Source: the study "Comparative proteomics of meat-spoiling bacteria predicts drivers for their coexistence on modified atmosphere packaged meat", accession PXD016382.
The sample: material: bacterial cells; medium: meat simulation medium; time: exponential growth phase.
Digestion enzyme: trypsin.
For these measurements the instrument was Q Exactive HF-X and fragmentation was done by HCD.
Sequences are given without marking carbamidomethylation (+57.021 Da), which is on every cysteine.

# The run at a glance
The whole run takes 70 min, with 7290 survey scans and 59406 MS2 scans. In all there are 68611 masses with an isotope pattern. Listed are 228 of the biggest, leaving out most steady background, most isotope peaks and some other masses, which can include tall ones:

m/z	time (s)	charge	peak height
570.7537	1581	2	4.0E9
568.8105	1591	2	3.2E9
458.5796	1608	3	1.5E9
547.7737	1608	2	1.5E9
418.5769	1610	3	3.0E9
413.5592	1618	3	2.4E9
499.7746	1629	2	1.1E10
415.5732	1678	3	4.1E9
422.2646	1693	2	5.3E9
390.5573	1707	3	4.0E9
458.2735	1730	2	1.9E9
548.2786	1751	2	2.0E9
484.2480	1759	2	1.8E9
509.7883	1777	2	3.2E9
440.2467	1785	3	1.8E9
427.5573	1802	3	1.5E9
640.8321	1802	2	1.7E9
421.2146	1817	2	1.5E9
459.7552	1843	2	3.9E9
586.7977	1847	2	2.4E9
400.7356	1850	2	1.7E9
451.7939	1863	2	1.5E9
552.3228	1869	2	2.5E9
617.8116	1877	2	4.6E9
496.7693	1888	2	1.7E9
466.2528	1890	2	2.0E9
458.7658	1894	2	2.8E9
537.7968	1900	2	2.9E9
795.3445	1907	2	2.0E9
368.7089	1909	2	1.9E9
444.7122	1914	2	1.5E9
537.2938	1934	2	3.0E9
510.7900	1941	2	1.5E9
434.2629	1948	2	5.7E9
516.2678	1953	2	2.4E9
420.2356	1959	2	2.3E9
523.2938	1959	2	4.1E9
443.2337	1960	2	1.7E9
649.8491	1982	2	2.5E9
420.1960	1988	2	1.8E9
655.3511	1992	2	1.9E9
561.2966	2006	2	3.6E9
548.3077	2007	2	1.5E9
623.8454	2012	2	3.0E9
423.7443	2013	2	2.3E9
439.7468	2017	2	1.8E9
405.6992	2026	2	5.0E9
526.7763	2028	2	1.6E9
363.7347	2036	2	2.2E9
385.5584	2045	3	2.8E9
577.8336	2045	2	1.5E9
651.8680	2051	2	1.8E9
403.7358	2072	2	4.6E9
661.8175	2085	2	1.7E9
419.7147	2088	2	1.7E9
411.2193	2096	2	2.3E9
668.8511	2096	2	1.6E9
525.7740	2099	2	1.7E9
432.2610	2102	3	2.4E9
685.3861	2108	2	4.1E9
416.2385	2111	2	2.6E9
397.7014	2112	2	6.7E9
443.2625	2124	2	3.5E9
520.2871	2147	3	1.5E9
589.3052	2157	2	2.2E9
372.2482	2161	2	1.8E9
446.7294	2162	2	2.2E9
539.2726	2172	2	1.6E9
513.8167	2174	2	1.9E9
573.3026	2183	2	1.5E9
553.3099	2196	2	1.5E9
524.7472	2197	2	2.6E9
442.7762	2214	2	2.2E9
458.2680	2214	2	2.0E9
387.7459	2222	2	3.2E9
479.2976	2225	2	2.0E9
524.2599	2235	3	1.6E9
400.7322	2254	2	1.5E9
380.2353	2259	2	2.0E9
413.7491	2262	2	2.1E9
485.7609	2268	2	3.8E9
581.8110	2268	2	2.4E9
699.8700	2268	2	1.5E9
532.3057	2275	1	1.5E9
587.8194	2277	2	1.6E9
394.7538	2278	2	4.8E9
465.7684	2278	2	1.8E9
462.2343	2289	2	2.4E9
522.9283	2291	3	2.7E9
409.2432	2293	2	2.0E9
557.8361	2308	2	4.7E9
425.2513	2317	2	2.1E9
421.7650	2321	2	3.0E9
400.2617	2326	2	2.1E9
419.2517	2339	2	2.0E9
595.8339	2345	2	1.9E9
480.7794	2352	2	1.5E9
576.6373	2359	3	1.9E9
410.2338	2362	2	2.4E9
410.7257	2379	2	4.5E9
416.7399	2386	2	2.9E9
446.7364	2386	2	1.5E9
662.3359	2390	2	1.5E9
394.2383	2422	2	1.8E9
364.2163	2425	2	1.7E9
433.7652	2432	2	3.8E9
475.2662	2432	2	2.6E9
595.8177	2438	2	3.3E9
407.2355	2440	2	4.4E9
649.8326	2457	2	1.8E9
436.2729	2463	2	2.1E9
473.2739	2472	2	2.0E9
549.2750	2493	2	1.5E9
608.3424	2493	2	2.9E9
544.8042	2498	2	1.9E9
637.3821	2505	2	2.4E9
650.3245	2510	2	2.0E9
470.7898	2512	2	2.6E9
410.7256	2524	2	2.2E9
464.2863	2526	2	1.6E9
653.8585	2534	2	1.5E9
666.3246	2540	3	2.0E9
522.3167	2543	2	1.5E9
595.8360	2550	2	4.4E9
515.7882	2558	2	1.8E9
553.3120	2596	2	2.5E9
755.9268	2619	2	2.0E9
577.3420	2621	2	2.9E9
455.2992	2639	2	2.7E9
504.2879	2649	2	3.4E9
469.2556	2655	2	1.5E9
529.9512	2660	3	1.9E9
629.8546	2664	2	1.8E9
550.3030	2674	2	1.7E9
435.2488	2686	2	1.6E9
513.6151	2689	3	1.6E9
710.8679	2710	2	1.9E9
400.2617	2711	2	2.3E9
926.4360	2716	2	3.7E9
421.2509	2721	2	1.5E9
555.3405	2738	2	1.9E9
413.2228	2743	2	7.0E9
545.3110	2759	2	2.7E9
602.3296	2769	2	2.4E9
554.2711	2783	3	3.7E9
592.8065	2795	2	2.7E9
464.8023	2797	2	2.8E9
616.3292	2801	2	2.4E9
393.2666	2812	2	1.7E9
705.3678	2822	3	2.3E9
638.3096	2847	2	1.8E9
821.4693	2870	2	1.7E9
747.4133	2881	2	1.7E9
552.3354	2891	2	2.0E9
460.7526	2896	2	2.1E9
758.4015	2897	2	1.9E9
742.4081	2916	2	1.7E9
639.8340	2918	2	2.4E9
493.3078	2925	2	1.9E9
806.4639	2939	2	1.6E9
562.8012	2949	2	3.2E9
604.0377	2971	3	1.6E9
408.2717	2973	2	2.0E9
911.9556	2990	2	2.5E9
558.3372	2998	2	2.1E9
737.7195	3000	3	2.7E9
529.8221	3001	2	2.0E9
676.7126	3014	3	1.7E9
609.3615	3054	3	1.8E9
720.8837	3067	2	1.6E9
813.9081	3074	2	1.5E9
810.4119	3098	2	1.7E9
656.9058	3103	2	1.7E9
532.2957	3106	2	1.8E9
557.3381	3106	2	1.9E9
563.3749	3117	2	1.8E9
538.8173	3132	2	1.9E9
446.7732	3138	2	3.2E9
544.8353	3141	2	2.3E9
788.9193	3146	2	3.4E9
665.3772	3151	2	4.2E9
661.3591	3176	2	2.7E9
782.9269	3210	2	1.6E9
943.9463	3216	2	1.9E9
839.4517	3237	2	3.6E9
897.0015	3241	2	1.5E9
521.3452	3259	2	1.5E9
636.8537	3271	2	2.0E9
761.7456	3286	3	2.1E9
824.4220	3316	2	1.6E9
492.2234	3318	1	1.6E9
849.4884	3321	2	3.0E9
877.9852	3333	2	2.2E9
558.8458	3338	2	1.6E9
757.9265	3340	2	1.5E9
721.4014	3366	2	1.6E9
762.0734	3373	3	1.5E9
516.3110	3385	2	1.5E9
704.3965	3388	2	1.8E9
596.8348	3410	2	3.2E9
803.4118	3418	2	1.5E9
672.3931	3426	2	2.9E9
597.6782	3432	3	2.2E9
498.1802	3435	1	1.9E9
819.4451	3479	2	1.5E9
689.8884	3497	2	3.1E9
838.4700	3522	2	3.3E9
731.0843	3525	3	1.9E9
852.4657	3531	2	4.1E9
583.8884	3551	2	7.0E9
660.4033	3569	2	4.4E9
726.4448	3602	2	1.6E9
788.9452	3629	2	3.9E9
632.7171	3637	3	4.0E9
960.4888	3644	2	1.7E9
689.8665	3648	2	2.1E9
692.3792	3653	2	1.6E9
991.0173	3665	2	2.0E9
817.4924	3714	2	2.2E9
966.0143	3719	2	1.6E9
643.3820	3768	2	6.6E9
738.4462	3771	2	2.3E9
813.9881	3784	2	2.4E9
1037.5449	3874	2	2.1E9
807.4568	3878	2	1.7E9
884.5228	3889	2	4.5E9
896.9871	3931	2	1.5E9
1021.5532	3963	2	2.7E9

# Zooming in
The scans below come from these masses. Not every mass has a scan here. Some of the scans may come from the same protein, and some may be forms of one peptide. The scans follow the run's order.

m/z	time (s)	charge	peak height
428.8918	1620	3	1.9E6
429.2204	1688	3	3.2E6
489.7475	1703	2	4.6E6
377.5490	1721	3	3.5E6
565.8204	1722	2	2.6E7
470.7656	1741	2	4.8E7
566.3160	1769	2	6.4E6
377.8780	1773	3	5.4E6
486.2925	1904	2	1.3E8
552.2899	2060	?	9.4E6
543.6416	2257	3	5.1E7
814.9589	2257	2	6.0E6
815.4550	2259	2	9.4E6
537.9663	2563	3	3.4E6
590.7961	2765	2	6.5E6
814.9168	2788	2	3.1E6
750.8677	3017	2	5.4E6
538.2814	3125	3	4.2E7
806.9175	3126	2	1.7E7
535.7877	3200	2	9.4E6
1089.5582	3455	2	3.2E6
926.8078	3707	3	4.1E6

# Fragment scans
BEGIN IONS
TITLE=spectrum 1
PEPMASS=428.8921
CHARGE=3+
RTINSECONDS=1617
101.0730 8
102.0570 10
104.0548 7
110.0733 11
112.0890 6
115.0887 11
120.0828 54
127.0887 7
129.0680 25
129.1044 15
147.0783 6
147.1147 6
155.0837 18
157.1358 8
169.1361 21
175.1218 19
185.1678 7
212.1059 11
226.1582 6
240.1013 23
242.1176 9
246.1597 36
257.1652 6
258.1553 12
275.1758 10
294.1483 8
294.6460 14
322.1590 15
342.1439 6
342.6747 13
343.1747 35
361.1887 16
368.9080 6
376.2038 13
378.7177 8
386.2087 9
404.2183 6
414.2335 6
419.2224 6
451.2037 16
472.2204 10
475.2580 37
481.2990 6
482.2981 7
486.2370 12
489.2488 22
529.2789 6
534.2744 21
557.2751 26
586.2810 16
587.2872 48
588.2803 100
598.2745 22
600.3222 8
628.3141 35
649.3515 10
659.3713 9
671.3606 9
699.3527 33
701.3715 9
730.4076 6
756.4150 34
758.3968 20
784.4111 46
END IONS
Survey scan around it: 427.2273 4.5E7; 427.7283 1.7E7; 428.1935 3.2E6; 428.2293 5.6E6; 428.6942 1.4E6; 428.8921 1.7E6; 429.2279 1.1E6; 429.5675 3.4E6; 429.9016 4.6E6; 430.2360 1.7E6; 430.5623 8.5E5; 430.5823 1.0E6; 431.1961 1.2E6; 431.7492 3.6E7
Peptide call: VIHQNGFQDAR 0.99
From: Crp/Fnr family transcriptional regulator (CNY62_03415, A0A1D2L2V5)
Fragment assignments:
* 101.0730 = immonium Q
* 110.0733 = immonium H
* 112.0890 = immonium R-NH3
* 120.0828 = immonium F
* 175.1218 = y1
* 185.1678 = a2
* 246.1597 = y2
* 343.1747 = y3-H2O
* 361.1887 = y3
* 472.2204 = y4-NH3
* 489.2488 = y4
* 649.3515 = b6
Probably co-isolated: AREEAAALAEQK/3 at m/z 429.57, with y1 147.1147, y2 275.1758, y3 404.2183, y4 475.2580, b4 486.2370, b5 557.2751, b6 628.3141, b7 699.3527

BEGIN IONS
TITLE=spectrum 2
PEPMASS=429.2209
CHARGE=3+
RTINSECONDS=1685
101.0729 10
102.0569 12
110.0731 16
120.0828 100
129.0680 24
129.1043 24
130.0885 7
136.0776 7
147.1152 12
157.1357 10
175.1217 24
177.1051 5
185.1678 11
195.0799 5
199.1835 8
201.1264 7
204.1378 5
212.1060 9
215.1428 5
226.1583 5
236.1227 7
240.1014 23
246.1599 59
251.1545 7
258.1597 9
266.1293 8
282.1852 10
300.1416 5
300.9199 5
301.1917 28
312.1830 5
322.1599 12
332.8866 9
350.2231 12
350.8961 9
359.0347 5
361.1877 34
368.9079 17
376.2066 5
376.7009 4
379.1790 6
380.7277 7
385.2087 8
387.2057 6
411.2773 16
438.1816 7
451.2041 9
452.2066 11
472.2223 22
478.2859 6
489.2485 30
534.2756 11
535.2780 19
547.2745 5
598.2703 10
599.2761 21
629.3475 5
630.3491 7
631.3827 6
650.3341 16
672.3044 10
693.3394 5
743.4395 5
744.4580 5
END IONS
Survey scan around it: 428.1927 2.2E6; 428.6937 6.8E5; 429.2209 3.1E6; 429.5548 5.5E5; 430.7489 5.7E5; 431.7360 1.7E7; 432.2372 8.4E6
Relative to scan 1, the neutral mass is about 0.99 Da heavier. Recurring here: that scan's y1, y2, y3 and y4. Shifted by that mass: scan 1's b6 to 650.3341.
Peptide call: VIHQN[Deamidated]GFQDAR 0.98
From: Crp/Fnr family transcriptional regulator (CNY62_03415, A0A1D2L2V5)
Fragment assignments:
* 101.0729 = immonium Q
* 110.0731 = immonium H
* 120.0828 = immonium F
* 175.1217 = y1
* 185.1678 = a2
* 236.1227 = y4-H2O++
* 246.1599 = y2
* 251.1545 = int(IH)
* 266.1293 = int(HQ)
* 350.2231 = b3
* 361.1877 = y3
* 438.1816 = int(HQN[Deamidated]G)
* 472.2223 = y4-NH3
* 478.2859 = b4
* 489.2485 = y4
* 650.3341 = b6
* 693.3394 = y6

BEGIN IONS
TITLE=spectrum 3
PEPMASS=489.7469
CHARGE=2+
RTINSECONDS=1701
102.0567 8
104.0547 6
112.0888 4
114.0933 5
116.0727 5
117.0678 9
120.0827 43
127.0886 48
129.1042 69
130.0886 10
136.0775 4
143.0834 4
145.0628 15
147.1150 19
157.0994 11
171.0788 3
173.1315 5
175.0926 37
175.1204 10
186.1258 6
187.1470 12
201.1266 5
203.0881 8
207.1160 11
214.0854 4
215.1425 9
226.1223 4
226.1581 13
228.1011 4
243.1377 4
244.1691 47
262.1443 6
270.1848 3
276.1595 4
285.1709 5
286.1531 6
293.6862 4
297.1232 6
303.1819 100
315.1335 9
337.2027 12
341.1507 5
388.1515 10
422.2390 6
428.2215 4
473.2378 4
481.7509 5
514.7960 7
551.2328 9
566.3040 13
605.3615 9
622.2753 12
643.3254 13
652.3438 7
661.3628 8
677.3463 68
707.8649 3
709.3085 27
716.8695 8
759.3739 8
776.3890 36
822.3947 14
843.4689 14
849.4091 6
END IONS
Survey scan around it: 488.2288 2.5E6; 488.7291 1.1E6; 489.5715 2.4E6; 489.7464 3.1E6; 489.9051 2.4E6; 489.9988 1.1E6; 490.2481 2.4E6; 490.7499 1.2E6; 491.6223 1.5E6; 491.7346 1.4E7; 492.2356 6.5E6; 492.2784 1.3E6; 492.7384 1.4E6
Peptide call: GVLSASSDDK 0.99
From: Pseudouridine synthase (rluB, A0A1D2LJ05)
Fragment assignments:
* 129.1042 = a2
* 130.0886 = y1-NH3
* 147.1150 = y1
* 157.0994 = b2
* 262.1443 = y2
* 270.1848 = b3
* 551.2328 = y5
* 622.2753 = y6
* 709.3085 = y7
* 822.3947 = y8

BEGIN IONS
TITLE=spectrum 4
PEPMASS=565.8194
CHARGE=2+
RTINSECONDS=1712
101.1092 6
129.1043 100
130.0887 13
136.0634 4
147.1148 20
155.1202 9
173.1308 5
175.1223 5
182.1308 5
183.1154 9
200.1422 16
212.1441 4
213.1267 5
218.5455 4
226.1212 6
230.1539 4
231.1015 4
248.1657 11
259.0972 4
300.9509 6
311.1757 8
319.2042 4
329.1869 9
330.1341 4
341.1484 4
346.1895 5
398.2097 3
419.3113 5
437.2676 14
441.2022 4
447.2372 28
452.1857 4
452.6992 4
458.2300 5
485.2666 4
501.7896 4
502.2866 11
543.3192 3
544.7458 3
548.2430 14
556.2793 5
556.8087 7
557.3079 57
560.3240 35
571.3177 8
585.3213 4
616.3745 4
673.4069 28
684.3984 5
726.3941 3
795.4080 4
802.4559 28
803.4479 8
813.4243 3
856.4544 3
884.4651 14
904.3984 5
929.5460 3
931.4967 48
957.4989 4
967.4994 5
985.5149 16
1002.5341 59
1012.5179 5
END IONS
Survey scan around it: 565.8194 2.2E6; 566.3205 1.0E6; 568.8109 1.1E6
Peptide call: KAEELITNGR 0.99
From: Pseudouridine synthase (rluB, A0A1D2LJ05)
Fragment assignments:
* 101.1092 = a1
* 175.1223 = y1
* 182.1308 = b2-H2O
* 183.1154 = b2-NH3
* 200.1422 = b2
* 231.1015 = int(EE-CO)
* 259.0972 = int(EE)
* 311.1757 = b3-H2O
* 329.1869 = b3
* 330.1341 = int(AEE)
* 346.1895 = y3
* 441.2022 = b4-NH3
* 447.2372 = y4
* 458.2300 = b4
* 485.2666 = int(EELI)
* 543.3192 = a5
* 556.8087 = prec-H2O++
* 557.3079 = prec-NH3++
* 560.3240 = y5
* 571.3177 = b5
* 673.4069 = y6
* 684.3984 = b6
* 802.4559 = y7
* 931.4967 = y8
* 985.5149 = y9-NH3
* 1002.5341 = y9

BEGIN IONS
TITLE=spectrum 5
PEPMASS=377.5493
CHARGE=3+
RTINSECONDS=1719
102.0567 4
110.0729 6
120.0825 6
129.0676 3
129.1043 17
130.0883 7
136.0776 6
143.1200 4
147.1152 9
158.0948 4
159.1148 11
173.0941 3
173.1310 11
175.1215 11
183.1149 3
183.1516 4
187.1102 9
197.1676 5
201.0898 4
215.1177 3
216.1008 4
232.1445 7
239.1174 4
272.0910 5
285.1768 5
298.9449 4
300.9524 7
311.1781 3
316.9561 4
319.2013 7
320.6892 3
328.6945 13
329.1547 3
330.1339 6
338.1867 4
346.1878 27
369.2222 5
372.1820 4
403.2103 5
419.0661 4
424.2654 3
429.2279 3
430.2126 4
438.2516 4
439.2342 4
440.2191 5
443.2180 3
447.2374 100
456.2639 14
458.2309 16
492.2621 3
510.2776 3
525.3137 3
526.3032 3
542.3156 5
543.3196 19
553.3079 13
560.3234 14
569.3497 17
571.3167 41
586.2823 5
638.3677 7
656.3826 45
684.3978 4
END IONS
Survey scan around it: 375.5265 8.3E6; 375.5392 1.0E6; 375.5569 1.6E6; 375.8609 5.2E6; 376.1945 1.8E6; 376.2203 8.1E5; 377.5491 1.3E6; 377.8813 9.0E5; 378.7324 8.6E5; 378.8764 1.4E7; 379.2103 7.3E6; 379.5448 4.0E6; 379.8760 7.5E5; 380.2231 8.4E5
Same neutral mass as scan 4, in a different charge state and at about the same time. Shared peaks include scan 4's b4, b5, b6, y1, y3, y4 and y5.
Peptide call: KAEELITNGR 0.99
From: Pseudouridine synthase (rluB, A0A1D2LJ05)
Fragment assignments:
* 102.0567 = immonium E
* 158.0948 = y1-NH3
* 173.0941 = int(AE-CO)
* 175.1215 = y1
* 183.1149 = b2-NH3
* 201.0898 = int(AE)
* 215.1177 = y2-NH3
* 216.1008 = int(TN)
* 232.1445 = y2
* 311.1781 = b3-H2O
* 328.6945 = y6-NH3++
* 330.1339 = int(AEE)
* 346.1878 = y3
* 372.1820 = int(EEL)
* 429.2279 = y4-H2O
* 430.2126 = y4-NH3
* 440.2191 = b4-H2O
* 443.2180 = int(AEEL)
* 447.2374 = y4
* 458.2309 = b4
* 542.3156 = y5-H2O
* 543.3196 = a5
* 553.3079 = b5-H2O
* 560.3234 = y5
* 571.3167 = b5
* 656.3826 = y6-NH3
* 684.3978 = b6

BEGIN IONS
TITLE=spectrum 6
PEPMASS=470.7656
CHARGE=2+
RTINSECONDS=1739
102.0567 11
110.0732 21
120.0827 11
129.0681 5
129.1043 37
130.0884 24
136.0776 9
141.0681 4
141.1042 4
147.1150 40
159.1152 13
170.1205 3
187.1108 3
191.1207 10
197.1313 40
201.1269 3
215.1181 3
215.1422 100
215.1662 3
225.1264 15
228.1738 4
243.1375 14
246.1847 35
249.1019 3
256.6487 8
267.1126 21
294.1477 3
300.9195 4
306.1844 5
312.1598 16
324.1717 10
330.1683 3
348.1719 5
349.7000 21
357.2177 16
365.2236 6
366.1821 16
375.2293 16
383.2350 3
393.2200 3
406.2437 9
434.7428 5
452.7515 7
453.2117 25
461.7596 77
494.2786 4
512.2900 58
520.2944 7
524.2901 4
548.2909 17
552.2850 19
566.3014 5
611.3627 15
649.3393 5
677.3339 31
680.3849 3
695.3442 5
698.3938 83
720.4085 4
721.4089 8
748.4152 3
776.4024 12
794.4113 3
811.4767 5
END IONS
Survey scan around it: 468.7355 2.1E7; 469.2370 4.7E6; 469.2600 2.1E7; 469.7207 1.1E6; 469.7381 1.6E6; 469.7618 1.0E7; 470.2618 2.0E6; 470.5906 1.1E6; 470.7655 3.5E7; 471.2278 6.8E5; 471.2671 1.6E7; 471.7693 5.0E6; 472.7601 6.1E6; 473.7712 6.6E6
Peptide call: ELSVHEVK 0.99
From: Pseudouridine synthase (rluB, A0A1D2LJ05)
Fragment assignments:
* 102.0567 = a1
* 110.0732 = immonium H
* 129.1043 = y1-H2O
* 130.0884 = y1-NH3
* 147.1150 = y1
* 159.1152 = int(SV-CO)
* 187.1108 = int(SV)
* 201.1269 = int(LS)
* 215.1422 = a2
* 225.1264 = b2-H2O
* 228.1738 = y2-H2O
* 243.1375 = b2
* 246.1847 = y2
* 249.1019 = int(HE-H2O)
* 256.6487 = y4++
* 267.1126 = int(HE)
* 306.1844 = y5++
* 312.1598 = b3-H2O
* 324.1717 = int(SVH)
* 330.1683 = b3
* 348.1719 = int(VHE-H2O)
* 349.7000 = y6++
* 357.2177 = y3-H2O
* 366.1821 = int(VHE)
* 375.2293 = y3
* 406.2437 = y7++
* 461.7596 = prec-H2O++
* 494.2786 = y4-H2O
* 512.2900 = y4
* 548.2909 = b5-H2O
* 566.3014 = b5
* 611.3627 = y5
* 677.3339 = b6-H2O
* 680.3849 = y6-H2O
* 695.3442 = b6
* 698.3938 = y6
* 776.4024 = b7-H2O
* 794.4113 = b7
* 811.4767 = y7

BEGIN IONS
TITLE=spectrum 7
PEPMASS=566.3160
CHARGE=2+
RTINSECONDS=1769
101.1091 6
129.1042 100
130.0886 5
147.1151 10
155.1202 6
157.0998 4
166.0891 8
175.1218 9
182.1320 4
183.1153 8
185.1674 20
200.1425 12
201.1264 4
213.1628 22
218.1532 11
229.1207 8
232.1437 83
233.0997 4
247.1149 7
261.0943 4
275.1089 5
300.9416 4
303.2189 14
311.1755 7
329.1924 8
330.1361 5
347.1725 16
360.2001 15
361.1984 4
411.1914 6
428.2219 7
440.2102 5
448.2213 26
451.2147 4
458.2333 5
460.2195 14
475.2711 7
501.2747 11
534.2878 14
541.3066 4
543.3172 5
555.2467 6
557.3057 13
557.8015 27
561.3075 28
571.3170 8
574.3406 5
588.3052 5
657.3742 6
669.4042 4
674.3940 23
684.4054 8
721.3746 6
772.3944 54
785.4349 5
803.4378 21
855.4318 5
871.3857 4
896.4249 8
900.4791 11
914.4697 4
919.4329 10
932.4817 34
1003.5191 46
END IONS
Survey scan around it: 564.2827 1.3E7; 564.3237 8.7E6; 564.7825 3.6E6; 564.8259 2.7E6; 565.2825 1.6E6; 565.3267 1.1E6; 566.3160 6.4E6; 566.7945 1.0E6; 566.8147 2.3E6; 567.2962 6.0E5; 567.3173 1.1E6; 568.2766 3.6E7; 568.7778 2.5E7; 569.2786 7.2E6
Compared with scan 5, the neutral mass is about 0.99 Da heavier. Recurring here: that scan's b4, b5, b6, y1 and y2. Moved by the same mass: scan 5's y3 to 347.1725, y4 to 448.2213, y5 to 561.3075.
Peptide call: KAEELITN[Deamidated]GR 0.99
From: Pseudouridine synthase (rluB, A0A1D2LJ05)
Fragment assignments:
* 101.1091 = a1
* 175.1218 = y1
* 182.1320 = b2-H2O
* 183.1153 = b2-NH3
* 200.1425 = b2
* 232.1437 = y2
* 311.1755 = b3-H2O
* 330.1361 = int(AEE)
* 347.1725 = y3
* 448.2213 = y4
* 458.2333 = b4
* 557.3057 = prec-H2O++
* 557.8015 = prec-NH3++
* 561.3075 = y5
* 571.3170 = b5
* 674.3940 = y6
* 684.4054 = b6
* 803.4378 = y7
* 900.4791 = b8
* 914.4697 = y8-H2O
* 932.4817 = y8
* 1003.5191 = y9

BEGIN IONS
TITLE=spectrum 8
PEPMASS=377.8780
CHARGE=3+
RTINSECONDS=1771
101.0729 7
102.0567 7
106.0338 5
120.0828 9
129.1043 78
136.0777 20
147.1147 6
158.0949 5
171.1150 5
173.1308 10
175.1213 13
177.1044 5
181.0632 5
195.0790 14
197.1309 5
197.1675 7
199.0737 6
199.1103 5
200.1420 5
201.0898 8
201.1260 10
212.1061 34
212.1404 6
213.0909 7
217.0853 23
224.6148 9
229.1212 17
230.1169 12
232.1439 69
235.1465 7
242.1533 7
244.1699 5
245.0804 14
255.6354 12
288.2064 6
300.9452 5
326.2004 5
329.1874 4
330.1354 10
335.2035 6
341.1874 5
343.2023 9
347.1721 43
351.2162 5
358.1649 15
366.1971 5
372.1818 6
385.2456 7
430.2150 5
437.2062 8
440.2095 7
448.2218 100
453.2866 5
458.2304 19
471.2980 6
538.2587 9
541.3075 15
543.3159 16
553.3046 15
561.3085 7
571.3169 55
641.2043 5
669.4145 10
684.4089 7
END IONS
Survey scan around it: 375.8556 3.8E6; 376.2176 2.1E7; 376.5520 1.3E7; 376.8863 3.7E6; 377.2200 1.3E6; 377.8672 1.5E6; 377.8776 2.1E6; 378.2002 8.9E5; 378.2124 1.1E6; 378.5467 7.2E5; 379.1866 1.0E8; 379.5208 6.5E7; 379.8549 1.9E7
The same neutral mass as scan 7, in a different charge state and at about the same time. The peaks in common include scan 7's b4, b5, b6, y1, y2, y3, y4 and y5.
Peptide call: KAEELITN[Deamidated]GR 0.99
From: Pseudouridine synthase (rluB, A0A1D2LJ05)
Fragment assignments:
* 102.0567 = immonium E
* 158.0949 = y1-NH3
* 175.1213 = y1
* 199.0737 = int(TN[Deamidated]-H2O)
* 200.1420 = b2
* 201.0898 = int(AE)
* 217.0853 = int(TN[Deamidated])
* 224.6148 = y4++
* 232.1439 = y2
* 329.1874 = b3
* 330.1354 = int(AEE)
* 347.1721 = y3
* 372.1818 = int(EEL)
* 430.2150 = y4-H2O
* 448.2218 = y4
* 458.2304 = b4
* 553.3046 = b5-H2O
* 561.3085 = y5
* 571.3169 = b5
* 684.4089 = b6

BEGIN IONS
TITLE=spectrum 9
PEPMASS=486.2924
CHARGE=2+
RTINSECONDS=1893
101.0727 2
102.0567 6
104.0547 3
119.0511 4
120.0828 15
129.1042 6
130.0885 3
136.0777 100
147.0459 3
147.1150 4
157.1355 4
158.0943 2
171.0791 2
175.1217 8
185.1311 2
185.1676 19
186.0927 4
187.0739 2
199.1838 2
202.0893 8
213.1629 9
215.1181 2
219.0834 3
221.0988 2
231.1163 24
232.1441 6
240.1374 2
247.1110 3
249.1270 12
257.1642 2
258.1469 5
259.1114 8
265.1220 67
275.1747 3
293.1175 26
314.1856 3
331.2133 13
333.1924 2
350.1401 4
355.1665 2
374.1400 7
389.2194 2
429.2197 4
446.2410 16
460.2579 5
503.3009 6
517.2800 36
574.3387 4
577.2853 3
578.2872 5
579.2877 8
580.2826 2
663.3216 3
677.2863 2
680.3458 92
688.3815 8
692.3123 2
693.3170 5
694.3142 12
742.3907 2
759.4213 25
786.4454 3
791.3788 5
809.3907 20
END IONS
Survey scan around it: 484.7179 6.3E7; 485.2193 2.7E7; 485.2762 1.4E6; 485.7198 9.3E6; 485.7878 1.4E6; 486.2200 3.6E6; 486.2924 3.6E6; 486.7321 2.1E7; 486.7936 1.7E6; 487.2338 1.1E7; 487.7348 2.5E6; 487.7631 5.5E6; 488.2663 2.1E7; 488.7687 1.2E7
Peptide call: VIANAGIASR 0.90
From: Pseudouridine synthase (rluB, A0A1D2LJ05)
Fragment assignments:
* 158.0943 = y1-NH3
* 175.1217 = y1
* 185.1676 = a2
* 213.1629 = b2
* 333.1924 = y3
* 503.3009 = y5
* 574.3387 = y6
* 688.3815 = y7
* 742.3907 = y8-NH3
* 759.4213 = y8
Probably co-isolated: YEYGEVGR/2 at m/z 486.73, with y2 232.1441, b2 293.1175, y3 331.2133, y4 460.2579, y5 517.2800, y6 680.3458, y7 809.3907

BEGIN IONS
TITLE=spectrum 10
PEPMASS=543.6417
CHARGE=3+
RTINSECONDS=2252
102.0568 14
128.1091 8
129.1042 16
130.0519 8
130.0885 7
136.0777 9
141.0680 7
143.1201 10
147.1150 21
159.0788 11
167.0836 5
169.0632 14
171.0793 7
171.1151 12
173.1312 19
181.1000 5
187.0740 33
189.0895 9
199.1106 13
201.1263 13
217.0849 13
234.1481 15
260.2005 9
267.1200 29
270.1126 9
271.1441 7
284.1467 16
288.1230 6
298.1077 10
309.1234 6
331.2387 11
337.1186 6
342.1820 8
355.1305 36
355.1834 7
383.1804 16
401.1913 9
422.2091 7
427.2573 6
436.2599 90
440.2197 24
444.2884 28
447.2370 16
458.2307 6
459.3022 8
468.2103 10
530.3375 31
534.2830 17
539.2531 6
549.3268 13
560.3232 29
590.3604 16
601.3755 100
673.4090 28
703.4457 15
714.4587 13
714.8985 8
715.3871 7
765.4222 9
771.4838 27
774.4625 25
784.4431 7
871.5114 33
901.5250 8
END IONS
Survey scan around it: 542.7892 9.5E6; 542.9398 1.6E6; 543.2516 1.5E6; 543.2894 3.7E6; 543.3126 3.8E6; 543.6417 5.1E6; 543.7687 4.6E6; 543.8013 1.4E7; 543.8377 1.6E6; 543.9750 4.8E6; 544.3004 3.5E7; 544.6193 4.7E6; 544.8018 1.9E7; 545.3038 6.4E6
Peptide call: VTGSDKVEVNGVPLSK 0.90
From: Pseudouridine synthase (rluB, A0A1D2LJ05)
Fragment assignments:
* 102.0568 = immonium E
* 129.1042 = y1-H2O
* 130.0885 = y1-NH3
* 147.1150 = y1
* 173.1312 = a2
* 201.1263 = b2
* 234.1481 = y2
* 427.2573 = y4-NH3
* 444.2884 = y4
* 714.8985 = y14++
* 765.4222 = y15++

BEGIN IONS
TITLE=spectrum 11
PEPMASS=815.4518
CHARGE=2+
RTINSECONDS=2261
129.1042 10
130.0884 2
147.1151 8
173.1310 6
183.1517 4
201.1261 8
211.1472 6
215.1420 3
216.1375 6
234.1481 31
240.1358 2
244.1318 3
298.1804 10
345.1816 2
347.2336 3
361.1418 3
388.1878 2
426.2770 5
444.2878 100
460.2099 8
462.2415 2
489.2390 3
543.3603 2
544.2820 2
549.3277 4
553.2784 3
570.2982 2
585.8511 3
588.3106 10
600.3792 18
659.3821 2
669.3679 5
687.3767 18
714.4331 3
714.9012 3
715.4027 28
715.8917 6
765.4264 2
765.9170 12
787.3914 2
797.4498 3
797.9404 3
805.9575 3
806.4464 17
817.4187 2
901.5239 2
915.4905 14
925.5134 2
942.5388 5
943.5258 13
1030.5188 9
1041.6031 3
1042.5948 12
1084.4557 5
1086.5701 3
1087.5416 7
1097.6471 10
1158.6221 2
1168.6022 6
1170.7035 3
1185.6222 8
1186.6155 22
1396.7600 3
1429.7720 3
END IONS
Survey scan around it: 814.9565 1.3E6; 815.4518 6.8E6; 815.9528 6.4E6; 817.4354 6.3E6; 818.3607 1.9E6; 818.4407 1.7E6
Compared with scan 10, this peptide measures about 0.99 Da heavier. Recurring here: scan 10's b2, y1, y2 and y4. Moved by the same mass, divided by the ion's charge: scan 10's y15++ to 765.9170.
Peptide call: VTGSDKVEVN[Deamidated]GVPLSK 0.99
From: Pseudouridine synthase (rluB, A0A1D2LJ05)
Fragment assignments:
* 129.1042 = y1-H2O
* 130.0884 = y1-NH3
* 147.1151 = y1
* 173.1310 = a2
* 183.1517 = int(PL-CO)
* 201.1261 = b2
* 211.1472 = int(PL)
* 216.1375 = y2-H2O
* 234.1481 = y2
* 240.1358 = b3-H2O
* 244.1318 = int(DK)
* 298.1804 = int(PLS)
* 345.1816 = b4
* 347.2336 = y3
* 361.1418 = int(TGSD)
* 388.1878 = int(GSDK)
* 426.2770 = y4-H2O
* 444.2878 = y4
* 460.2099 = b5
* 543.3603 = y5
* 570.2982 = b6-H2O
* 585.8511 = y11++
* 588.3106 = b6
* 600.3792 = y6
* 659.3821 = a7
* 669.3679 = b7-H2O
* 687.3767 = b7
* 715.4027 = y7
* 765.9170 = y15++
* 797.4498 = y8-NH3
* 806.4464 = prec-H2O++
* 915.4905 = b9
* 925.5134 = y9-H2O
* 943.5258 = y9
* 1030.5188 = b10
* 1042.5948 = y10
* 1087.5416 = b11
* 1158.6221 = a12
* 1168.6022 = b12-H2O
* 1186.6155 = b12
* 1396.7600 = b14
* 1429.7720 = y14

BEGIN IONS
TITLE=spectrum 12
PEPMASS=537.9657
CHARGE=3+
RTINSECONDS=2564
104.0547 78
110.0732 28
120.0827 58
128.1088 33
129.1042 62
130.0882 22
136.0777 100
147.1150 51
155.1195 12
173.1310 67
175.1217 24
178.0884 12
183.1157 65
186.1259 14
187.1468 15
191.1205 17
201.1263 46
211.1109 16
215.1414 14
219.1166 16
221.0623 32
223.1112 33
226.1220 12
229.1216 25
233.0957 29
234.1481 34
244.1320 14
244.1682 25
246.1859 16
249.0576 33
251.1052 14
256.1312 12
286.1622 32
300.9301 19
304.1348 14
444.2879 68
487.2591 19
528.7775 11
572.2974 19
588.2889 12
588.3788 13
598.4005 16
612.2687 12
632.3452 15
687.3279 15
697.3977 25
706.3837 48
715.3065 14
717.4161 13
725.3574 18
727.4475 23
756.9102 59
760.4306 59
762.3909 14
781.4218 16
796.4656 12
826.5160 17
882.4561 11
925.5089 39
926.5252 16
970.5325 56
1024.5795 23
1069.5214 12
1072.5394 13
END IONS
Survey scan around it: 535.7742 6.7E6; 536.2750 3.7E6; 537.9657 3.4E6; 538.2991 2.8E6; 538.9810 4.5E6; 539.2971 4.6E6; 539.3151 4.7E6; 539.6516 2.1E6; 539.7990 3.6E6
Compared with scan 10, the neutral mass is about 17.03 Da lighter. Shared peaks include scan 10's b2, y1, y2 and y4. Shifted by that mass, divided by the ion's charge: that scan's y14++ to 706.3837, y15++ to 756.9102.
Peptide call: VTGSDKVEVN[Ammonia-loss]GVPLSK 0.70
From: Pseudouridine synthase (rluB, A0A1D2LJ05), if the peptide is right
Fragment assignments:
* 129.1042 = y1-H2O
* 130.0882 = y1-NH3
* 147.1150 = y1
* 173.1310 = a2
* 183.1157 = b2-H2O
* 201.1263 = b2
* 234.1481 = y2
* 444.2879 = y4
* 697.3977 = y7
* 706.3837 = y14++
* 756.9102 = y15++
* 796.4656 = y8
* 925.5089 = y9
* 1024.5795 = y10
* 1069.5214 = b11

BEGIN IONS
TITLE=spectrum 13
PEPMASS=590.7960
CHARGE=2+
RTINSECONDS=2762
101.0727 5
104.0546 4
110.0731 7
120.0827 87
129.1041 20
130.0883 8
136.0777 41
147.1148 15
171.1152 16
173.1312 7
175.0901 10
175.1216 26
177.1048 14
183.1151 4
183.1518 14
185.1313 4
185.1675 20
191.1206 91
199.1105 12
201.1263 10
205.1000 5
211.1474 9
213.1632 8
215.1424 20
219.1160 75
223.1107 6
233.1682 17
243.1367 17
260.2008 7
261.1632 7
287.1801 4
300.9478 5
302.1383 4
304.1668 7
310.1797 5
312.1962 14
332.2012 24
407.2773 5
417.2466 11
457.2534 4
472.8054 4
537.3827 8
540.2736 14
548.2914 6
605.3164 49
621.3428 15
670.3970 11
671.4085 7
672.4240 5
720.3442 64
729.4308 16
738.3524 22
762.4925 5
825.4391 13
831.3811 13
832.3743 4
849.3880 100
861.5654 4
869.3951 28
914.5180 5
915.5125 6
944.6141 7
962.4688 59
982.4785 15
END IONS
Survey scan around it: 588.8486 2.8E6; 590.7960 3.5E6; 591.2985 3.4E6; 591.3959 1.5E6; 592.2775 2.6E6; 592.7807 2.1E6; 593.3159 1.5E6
Peptide call: AFIEDGMIER 0.99
From: Crp/Fnr family transcriptional regulator (CNY62_03415, A0A1D2L2V5)
Fragment assignments:
* 104.0546 = immonium M
* 120.0827 = immonium F
* 175.1216 = y1
* 191.1206 = a2
* 215.1424 = int(IE-CO)
* 219.1160 = b2
* 233.1682 = int(FI-CO)
* 243.1367 = int(IE)
* 261.1632 = int(FI)
* 304.1668 = y2
* 332.2012 = b3
* 417.2466 = y3
* 548.2914 = y4
* 605.3164 = y5
* 720.3442 = y6
* 831.3811 = y7-H2O
* 849.3880 = y7
* 962.4688 = y8

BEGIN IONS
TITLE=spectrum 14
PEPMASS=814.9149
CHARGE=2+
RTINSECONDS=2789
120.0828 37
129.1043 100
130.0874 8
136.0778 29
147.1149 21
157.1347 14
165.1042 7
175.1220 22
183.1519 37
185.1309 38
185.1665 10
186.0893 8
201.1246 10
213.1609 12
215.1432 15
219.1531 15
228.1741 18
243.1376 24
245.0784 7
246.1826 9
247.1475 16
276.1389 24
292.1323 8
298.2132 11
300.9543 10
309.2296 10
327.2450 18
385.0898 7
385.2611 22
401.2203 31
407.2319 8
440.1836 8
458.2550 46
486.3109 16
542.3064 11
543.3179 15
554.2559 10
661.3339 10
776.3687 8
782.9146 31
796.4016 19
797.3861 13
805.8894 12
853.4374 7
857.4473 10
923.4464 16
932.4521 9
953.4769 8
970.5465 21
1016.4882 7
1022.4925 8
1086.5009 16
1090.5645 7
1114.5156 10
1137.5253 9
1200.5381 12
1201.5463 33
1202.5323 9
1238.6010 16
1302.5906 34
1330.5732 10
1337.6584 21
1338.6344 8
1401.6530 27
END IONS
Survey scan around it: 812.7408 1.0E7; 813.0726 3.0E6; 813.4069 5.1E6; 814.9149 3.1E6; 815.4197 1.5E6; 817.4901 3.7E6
Peptide call: KVVTDYFDM[Oxidation]IPER 0.99
From: Pseudouridine synthase (rluB, A0A1D2LJ05)
Fragment assignments:
* 120.0828 = immonium F
* 136.0778 = immonium Y
* 175.1220 = y1
* 228.1741 = b2
* 309.2296 = b3-H2O
* 327.2450 = b3
* 401.2203 = y3
* 543.3179 = b5
* 661.3339 = y5
* 776.3687 = y6
* 782.9146 = prec-CH4SO++
* 805.8894 = prec-H2O++
* 853.4374 = b7
* 923.4464 = y7
* 1086.5009 = y8
* 1201.5463 = y9
* 1302.5906 = y10
* 1337.6584 = y11-CH4SO
* 1401.6530 = y11

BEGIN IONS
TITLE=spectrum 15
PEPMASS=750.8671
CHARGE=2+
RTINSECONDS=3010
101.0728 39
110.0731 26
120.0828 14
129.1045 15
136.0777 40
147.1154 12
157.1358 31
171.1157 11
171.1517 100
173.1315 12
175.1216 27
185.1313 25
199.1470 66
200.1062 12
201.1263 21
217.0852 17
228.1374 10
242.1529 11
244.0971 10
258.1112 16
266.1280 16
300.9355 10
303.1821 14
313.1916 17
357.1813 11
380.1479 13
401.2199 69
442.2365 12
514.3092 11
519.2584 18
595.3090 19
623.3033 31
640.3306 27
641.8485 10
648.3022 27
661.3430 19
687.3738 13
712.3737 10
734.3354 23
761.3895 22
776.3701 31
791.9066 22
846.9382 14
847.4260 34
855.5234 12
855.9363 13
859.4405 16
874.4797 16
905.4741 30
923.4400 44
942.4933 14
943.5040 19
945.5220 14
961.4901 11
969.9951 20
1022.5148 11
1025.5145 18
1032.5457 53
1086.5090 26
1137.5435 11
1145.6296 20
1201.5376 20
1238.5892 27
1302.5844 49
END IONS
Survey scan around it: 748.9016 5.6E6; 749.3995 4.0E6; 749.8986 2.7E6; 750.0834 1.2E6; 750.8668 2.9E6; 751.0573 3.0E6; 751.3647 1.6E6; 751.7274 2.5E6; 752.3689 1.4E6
Compared with scan 14, the neutral mass is about 128.10 Da lighter. Recurring here: scan 14's y1, y3, y5, y6, y7, y8, y9 and y10. Shifted by that mass: that scan's b3 to 199.1470 (b2 here).
Peptide call: VVTDYFDM[Oxidation]IPER 0.99
From: Pseudouridine synthase (rluB, A0A1D2LJ05)
Fragment assignments:
* 120.0828 = immonium F
* 136.0777 = immonium Y
* 171.1517 = a2
* 175.1216 = y1
* 199.1470 = b2
* 380.1479 = int(TDY)
* 401.2199 = y3
* 514.3092 = y4
* 661.3430 = y5
* 712.3737 = y6-CH4SO
* 776.3701 = y6
* 859.4405 = y7-CH4SO
* 923.4400 = y7
* 1022.5148 = y8-CH4SO
* 1086.5090 = y8
* 1137.5435 = y9-CH4SO
* 1201.5376 = y9
* 1238.5892 = y10-CH4SO
* 1302.5844 = y10

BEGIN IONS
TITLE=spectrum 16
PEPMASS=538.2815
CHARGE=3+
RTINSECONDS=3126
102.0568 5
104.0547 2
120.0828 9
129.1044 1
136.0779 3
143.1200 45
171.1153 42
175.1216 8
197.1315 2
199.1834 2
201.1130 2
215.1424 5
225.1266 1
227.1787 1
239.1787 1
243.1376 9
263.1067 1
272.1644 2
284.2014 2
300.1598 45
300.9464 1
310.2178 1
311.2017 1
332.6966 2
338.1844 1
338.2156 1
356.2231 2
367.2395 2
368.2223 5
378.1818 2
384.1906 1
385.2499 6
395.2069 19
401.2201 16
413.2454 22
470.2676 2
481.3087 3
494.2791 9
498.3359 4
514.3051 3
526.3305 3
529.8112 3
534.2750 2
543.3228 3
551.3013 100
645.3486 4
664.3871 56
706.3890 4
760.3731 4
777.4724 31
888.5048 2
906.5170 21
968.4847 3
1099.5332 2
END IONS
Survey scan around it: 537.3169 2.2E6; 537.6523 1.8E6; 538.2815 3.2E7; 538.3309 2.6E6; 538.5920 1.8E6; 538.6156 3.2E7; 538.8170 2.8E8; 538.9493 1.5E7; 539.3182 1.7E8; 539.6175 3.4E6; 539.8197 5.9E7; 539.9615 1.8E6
Against scan 14, this peptide measures about 15.99 Da lighter. The peaks in common include that scan's b5, y1 and y3. Moved by the same mass: scan 14's y5 to 645.3486, y6 to 760.3731.
Peptide call: KVVTDYFDMIPER 0.90
From: Pseudouridine synthase (rluB, A0A1D2LJ05)
Fragment assignments:
* 102.0568 = immonium E
* 104.0547 = immonium M
* 120.0828 = immonium F
* 136.0779 = immonium Y
* 175.1216 = y1
* 201.1130 = y3++
* 272.1644 = b5++
* 310.2178 = b3-NH3
* 384.1906 = y3-NH3
* 401.2201 = y3
* 514.3051 = y4
* 543.3228 = b5
* 645.3486 = y5
* 706.3890 = b6
* 760.3731 = y6
* 968.4847 = b8
* 1099.5332 = b9
Probably co-isolated: GLELIGVGYR/2 at m/z 538.82, with b2 171.1153, b3 300.1598, y2 338.1844, y3 395.2069, b4 413.2454, y4 494.2791, b5 526.3305, y5 551.3013, y6 664.3871, y7 777.4724, y8 906.5170

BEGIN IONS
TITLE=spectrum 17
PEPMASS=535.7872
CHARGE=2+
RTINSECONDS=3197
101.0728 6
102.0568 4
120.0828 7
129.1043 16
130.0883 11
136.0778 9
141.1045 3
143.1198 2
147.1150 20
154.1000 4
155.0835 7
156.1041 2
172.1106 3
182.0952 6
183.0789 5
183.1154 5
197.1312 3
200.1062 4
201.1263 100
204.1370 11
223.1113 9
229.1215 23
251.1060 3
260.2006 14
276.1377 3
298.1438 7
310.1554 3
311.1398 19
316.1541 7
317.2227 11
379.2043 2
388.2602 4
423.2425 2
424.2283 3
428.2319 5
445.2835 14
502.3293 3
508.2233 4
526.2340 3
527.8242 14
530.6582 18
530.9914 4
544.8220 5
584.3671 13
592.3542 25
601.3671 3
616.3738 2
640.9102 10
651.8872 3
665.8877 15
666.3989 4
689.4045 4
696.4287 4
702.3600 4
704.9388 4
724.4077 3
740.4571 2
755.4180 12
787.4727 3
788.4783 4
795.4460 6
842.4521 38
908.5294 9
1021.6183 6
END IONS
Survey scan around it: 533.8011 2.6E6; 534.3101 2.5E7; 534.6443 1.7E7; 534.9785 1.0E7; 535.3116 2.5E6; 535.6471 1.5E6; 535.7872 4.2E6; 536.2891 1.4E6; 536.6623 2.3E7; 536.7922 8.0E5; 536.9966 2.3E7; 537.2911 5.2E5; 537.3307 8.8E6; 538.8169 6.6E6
Peptide call: DLSYFGALGK 0.99
From: Redox-sensing transcriptional repressor Rex (rex, A0A291BVY3)
Fragment assignments:
* 120.0828 = immonium F
* 129.1043 = y1-H2O
* 130.0883 = y1-NH3
* 136.0778 = immonium Y
* 147.1150 = y1
* 201.1263 = a2
* 204.1370 = y2
* 223.1113 = int(SY-CO)
* 229.1215 = b2
* 251.1060 = int(SY)
* 276.1377 = int(FGA)
* 298.1438 = b3-H2O
* 316.1541 = b3
* 317.2227 = y3
* 388.2602 = y4
* 445.2835 = y5
* 592.3542 = y6
* 755.4180 = y7
* 842.4521 = y8

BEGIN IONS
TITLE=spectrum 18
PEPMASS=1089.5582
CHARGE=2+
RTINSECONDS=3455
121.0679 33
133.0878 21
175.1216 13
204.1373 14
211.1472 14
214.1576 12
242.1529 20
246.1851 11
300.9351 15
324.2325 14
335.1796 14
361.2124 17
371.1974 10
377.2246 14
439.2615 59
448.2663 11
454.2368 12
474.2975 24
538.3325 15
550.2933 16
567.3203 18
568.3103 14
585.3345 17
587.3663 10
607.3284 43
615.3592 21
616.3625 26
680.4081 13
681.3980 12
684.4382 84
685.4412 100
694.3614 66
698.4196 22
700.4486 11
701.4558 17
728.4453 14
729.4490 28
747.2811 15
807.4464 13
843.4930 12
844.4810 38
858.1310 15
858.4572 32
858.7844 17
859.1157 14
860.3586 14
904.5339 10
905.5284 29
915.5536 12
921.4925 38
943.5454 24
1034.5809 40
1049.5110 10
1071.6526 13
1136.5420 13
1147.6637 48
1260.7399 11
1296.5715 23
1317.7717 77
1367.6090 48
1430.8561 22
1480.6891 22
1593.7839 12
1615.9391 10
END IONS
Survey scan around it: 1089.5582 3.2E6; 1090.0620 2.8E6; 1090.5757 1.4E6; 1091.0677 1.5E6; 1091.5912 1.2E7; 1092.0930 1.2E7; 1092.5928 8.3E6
Peptide call: QIETLLIACSGDEATQLMGK 0.99
From: Redox-sensing transcriptional repressor Rex (rex, A0A291BVY3)
Fragment assignments:
* 204.1373 = y2
* 214.1576 = a2
* 242.1529 = b2
* 335.1796 = y3
* 371.1974 = b3
* 448.2663 = y4
* 454.2368 = b4-H2O
* 567.3203 = b5-H2O
* 568.3103 = b5-NH3
* 585.3345 = b5
* 680.4081 = b6-H2O
* 681.3980 = b6-NH3
* 698.4196 = b6
* 1049.5110 = y10
* 1136.5420 = y11
* 1296.5715 = y12
* 1367.6090 = y13
* 1480.6891 = y14
* 1593.7839 = y15

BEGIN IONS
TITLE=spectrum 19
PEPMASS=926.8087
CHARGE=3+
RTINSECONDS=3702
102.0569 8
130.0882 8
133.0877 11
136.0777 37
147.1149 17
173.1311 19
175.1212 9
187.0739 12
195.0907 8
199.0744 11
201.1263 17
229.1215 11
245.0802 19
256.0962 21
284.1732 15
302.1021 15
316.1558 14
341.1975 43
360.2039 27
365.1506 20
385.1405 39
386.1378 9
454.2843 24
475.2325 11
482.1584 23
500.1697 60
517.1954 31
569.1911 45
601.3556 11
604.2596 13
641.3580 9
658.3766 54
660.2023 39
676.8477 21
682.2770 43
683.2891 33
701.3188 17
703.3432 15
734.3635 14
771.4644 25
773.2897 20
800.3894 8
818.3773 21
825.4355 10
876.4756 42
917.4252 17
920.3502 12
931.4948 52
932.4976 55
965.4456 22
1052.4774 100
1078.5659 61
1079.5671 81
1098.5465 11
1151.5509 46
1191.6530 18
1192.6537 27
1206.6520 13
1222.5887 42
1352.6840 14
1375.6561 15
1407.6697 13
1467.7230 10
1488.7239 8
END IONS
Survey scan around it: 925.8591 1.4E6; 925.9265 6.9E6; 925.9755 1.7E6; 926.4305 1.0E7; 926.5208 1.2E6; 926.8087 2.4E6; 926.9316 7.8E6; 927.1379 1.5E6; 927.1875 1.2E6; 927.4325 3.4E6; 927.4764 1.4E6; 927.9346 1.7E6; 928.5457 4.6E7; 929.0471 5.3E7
Peptide call: LDYDTSGLIVLTNDGDFANILM[Oxidation]HPK 0.60
From: Pseudouridine synthase (rluB, A0A1D2LJ05), if the peptide is right
Fragment assignments:
* 130.0882 = y1-NH3
* 136.0777 = immonium Y
* 147.1149 = y1
* 201.1263 = a2
* 229.1215 = b2

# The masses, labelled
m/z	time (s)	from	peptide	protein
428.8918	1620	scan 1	VIHQNGFQDAR	Crp/Fnr family transcriptional regulator (A0A1D2L2V5)
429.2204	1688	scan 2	VIHQN[Deamidated]GFQDAR	Crp/Fnr family transcriptional regulator (A0A1D2L2V5)
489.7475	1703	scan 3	GVLSASSDDK	rluB
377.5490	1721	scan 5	KAEELITNGR	rluB
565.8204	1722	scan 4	KAEELITNGR	rluB
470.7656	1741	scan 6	ELSVHEVK	rluB
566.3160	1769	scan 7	KAEELITN[Deamidated]GR	rluB
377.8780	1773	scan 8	KAEELITN[Deamidated]GR	rluB
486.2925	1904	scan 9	VIANAGIASR	rluB
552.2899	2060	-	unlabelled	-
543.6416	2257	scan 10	VTGSDKVEVNGVPLSK	rluB
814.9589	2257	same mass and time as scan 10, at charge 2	VTGSDKVEVNGVPLSK	rluB
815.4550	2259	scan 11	VTGSDKVEVN[Deamidated]GVPLSK	rluB
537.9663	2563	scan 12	VTGSDKVEVN[Ammonia-loss]GVPLSK (uncertain)	rluB, if the peptide is right
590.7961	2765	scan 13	AFIEDGMIER	Crp/Fnr family transcriptional regulator (A0A1D2L2V5)
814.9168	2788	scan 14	KVVTDYFDM[Oxidation]IPER	rluB
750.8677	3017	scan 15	VVTDYFDM[Oxidation]IPER	rluB
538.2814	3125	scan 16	KVVTDYFDMIPER	rluB
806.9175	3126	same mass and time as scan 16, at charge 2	KVVTDYFDMIPER	rluB
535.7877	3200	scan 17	DLSYFGALGK	rex
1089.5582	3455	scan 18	QIETLLIACSGDEATQLMGK	rex
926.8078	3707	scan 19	LDYDTSGLIVLTNDGDFANILM[Oxidation]HPK (uncertain)	rluB, if the peptide is right

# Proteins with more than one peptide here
- Scans 1, 2 and 13: 2 peptides of Crp/Fnr family transcriptional regulator (CNY62_03415, A0A1D2L2V5). These scans cover residues 125-135 and 208-217 of its 239 residues.
- Scans 3, 4, 5, 6, 7, 8, 9, 10, 11, 14, 15 and 16: 7 peptides of Pseudouridine synthase (rluB, A0A1D2LJ05). These scans cover residues 7-16, 18-27, 42-57, 70-79, 82-94 and 224-231 of its 242 residues. Scans 12 and 19 may belong here too.
- Scans 17 and 18: 2 peptides of Redox-sensing transcriptional repressor Rex (rex, A0A291BVY3). These scans cover residues 53-62 and 147-166 of its 221 residues.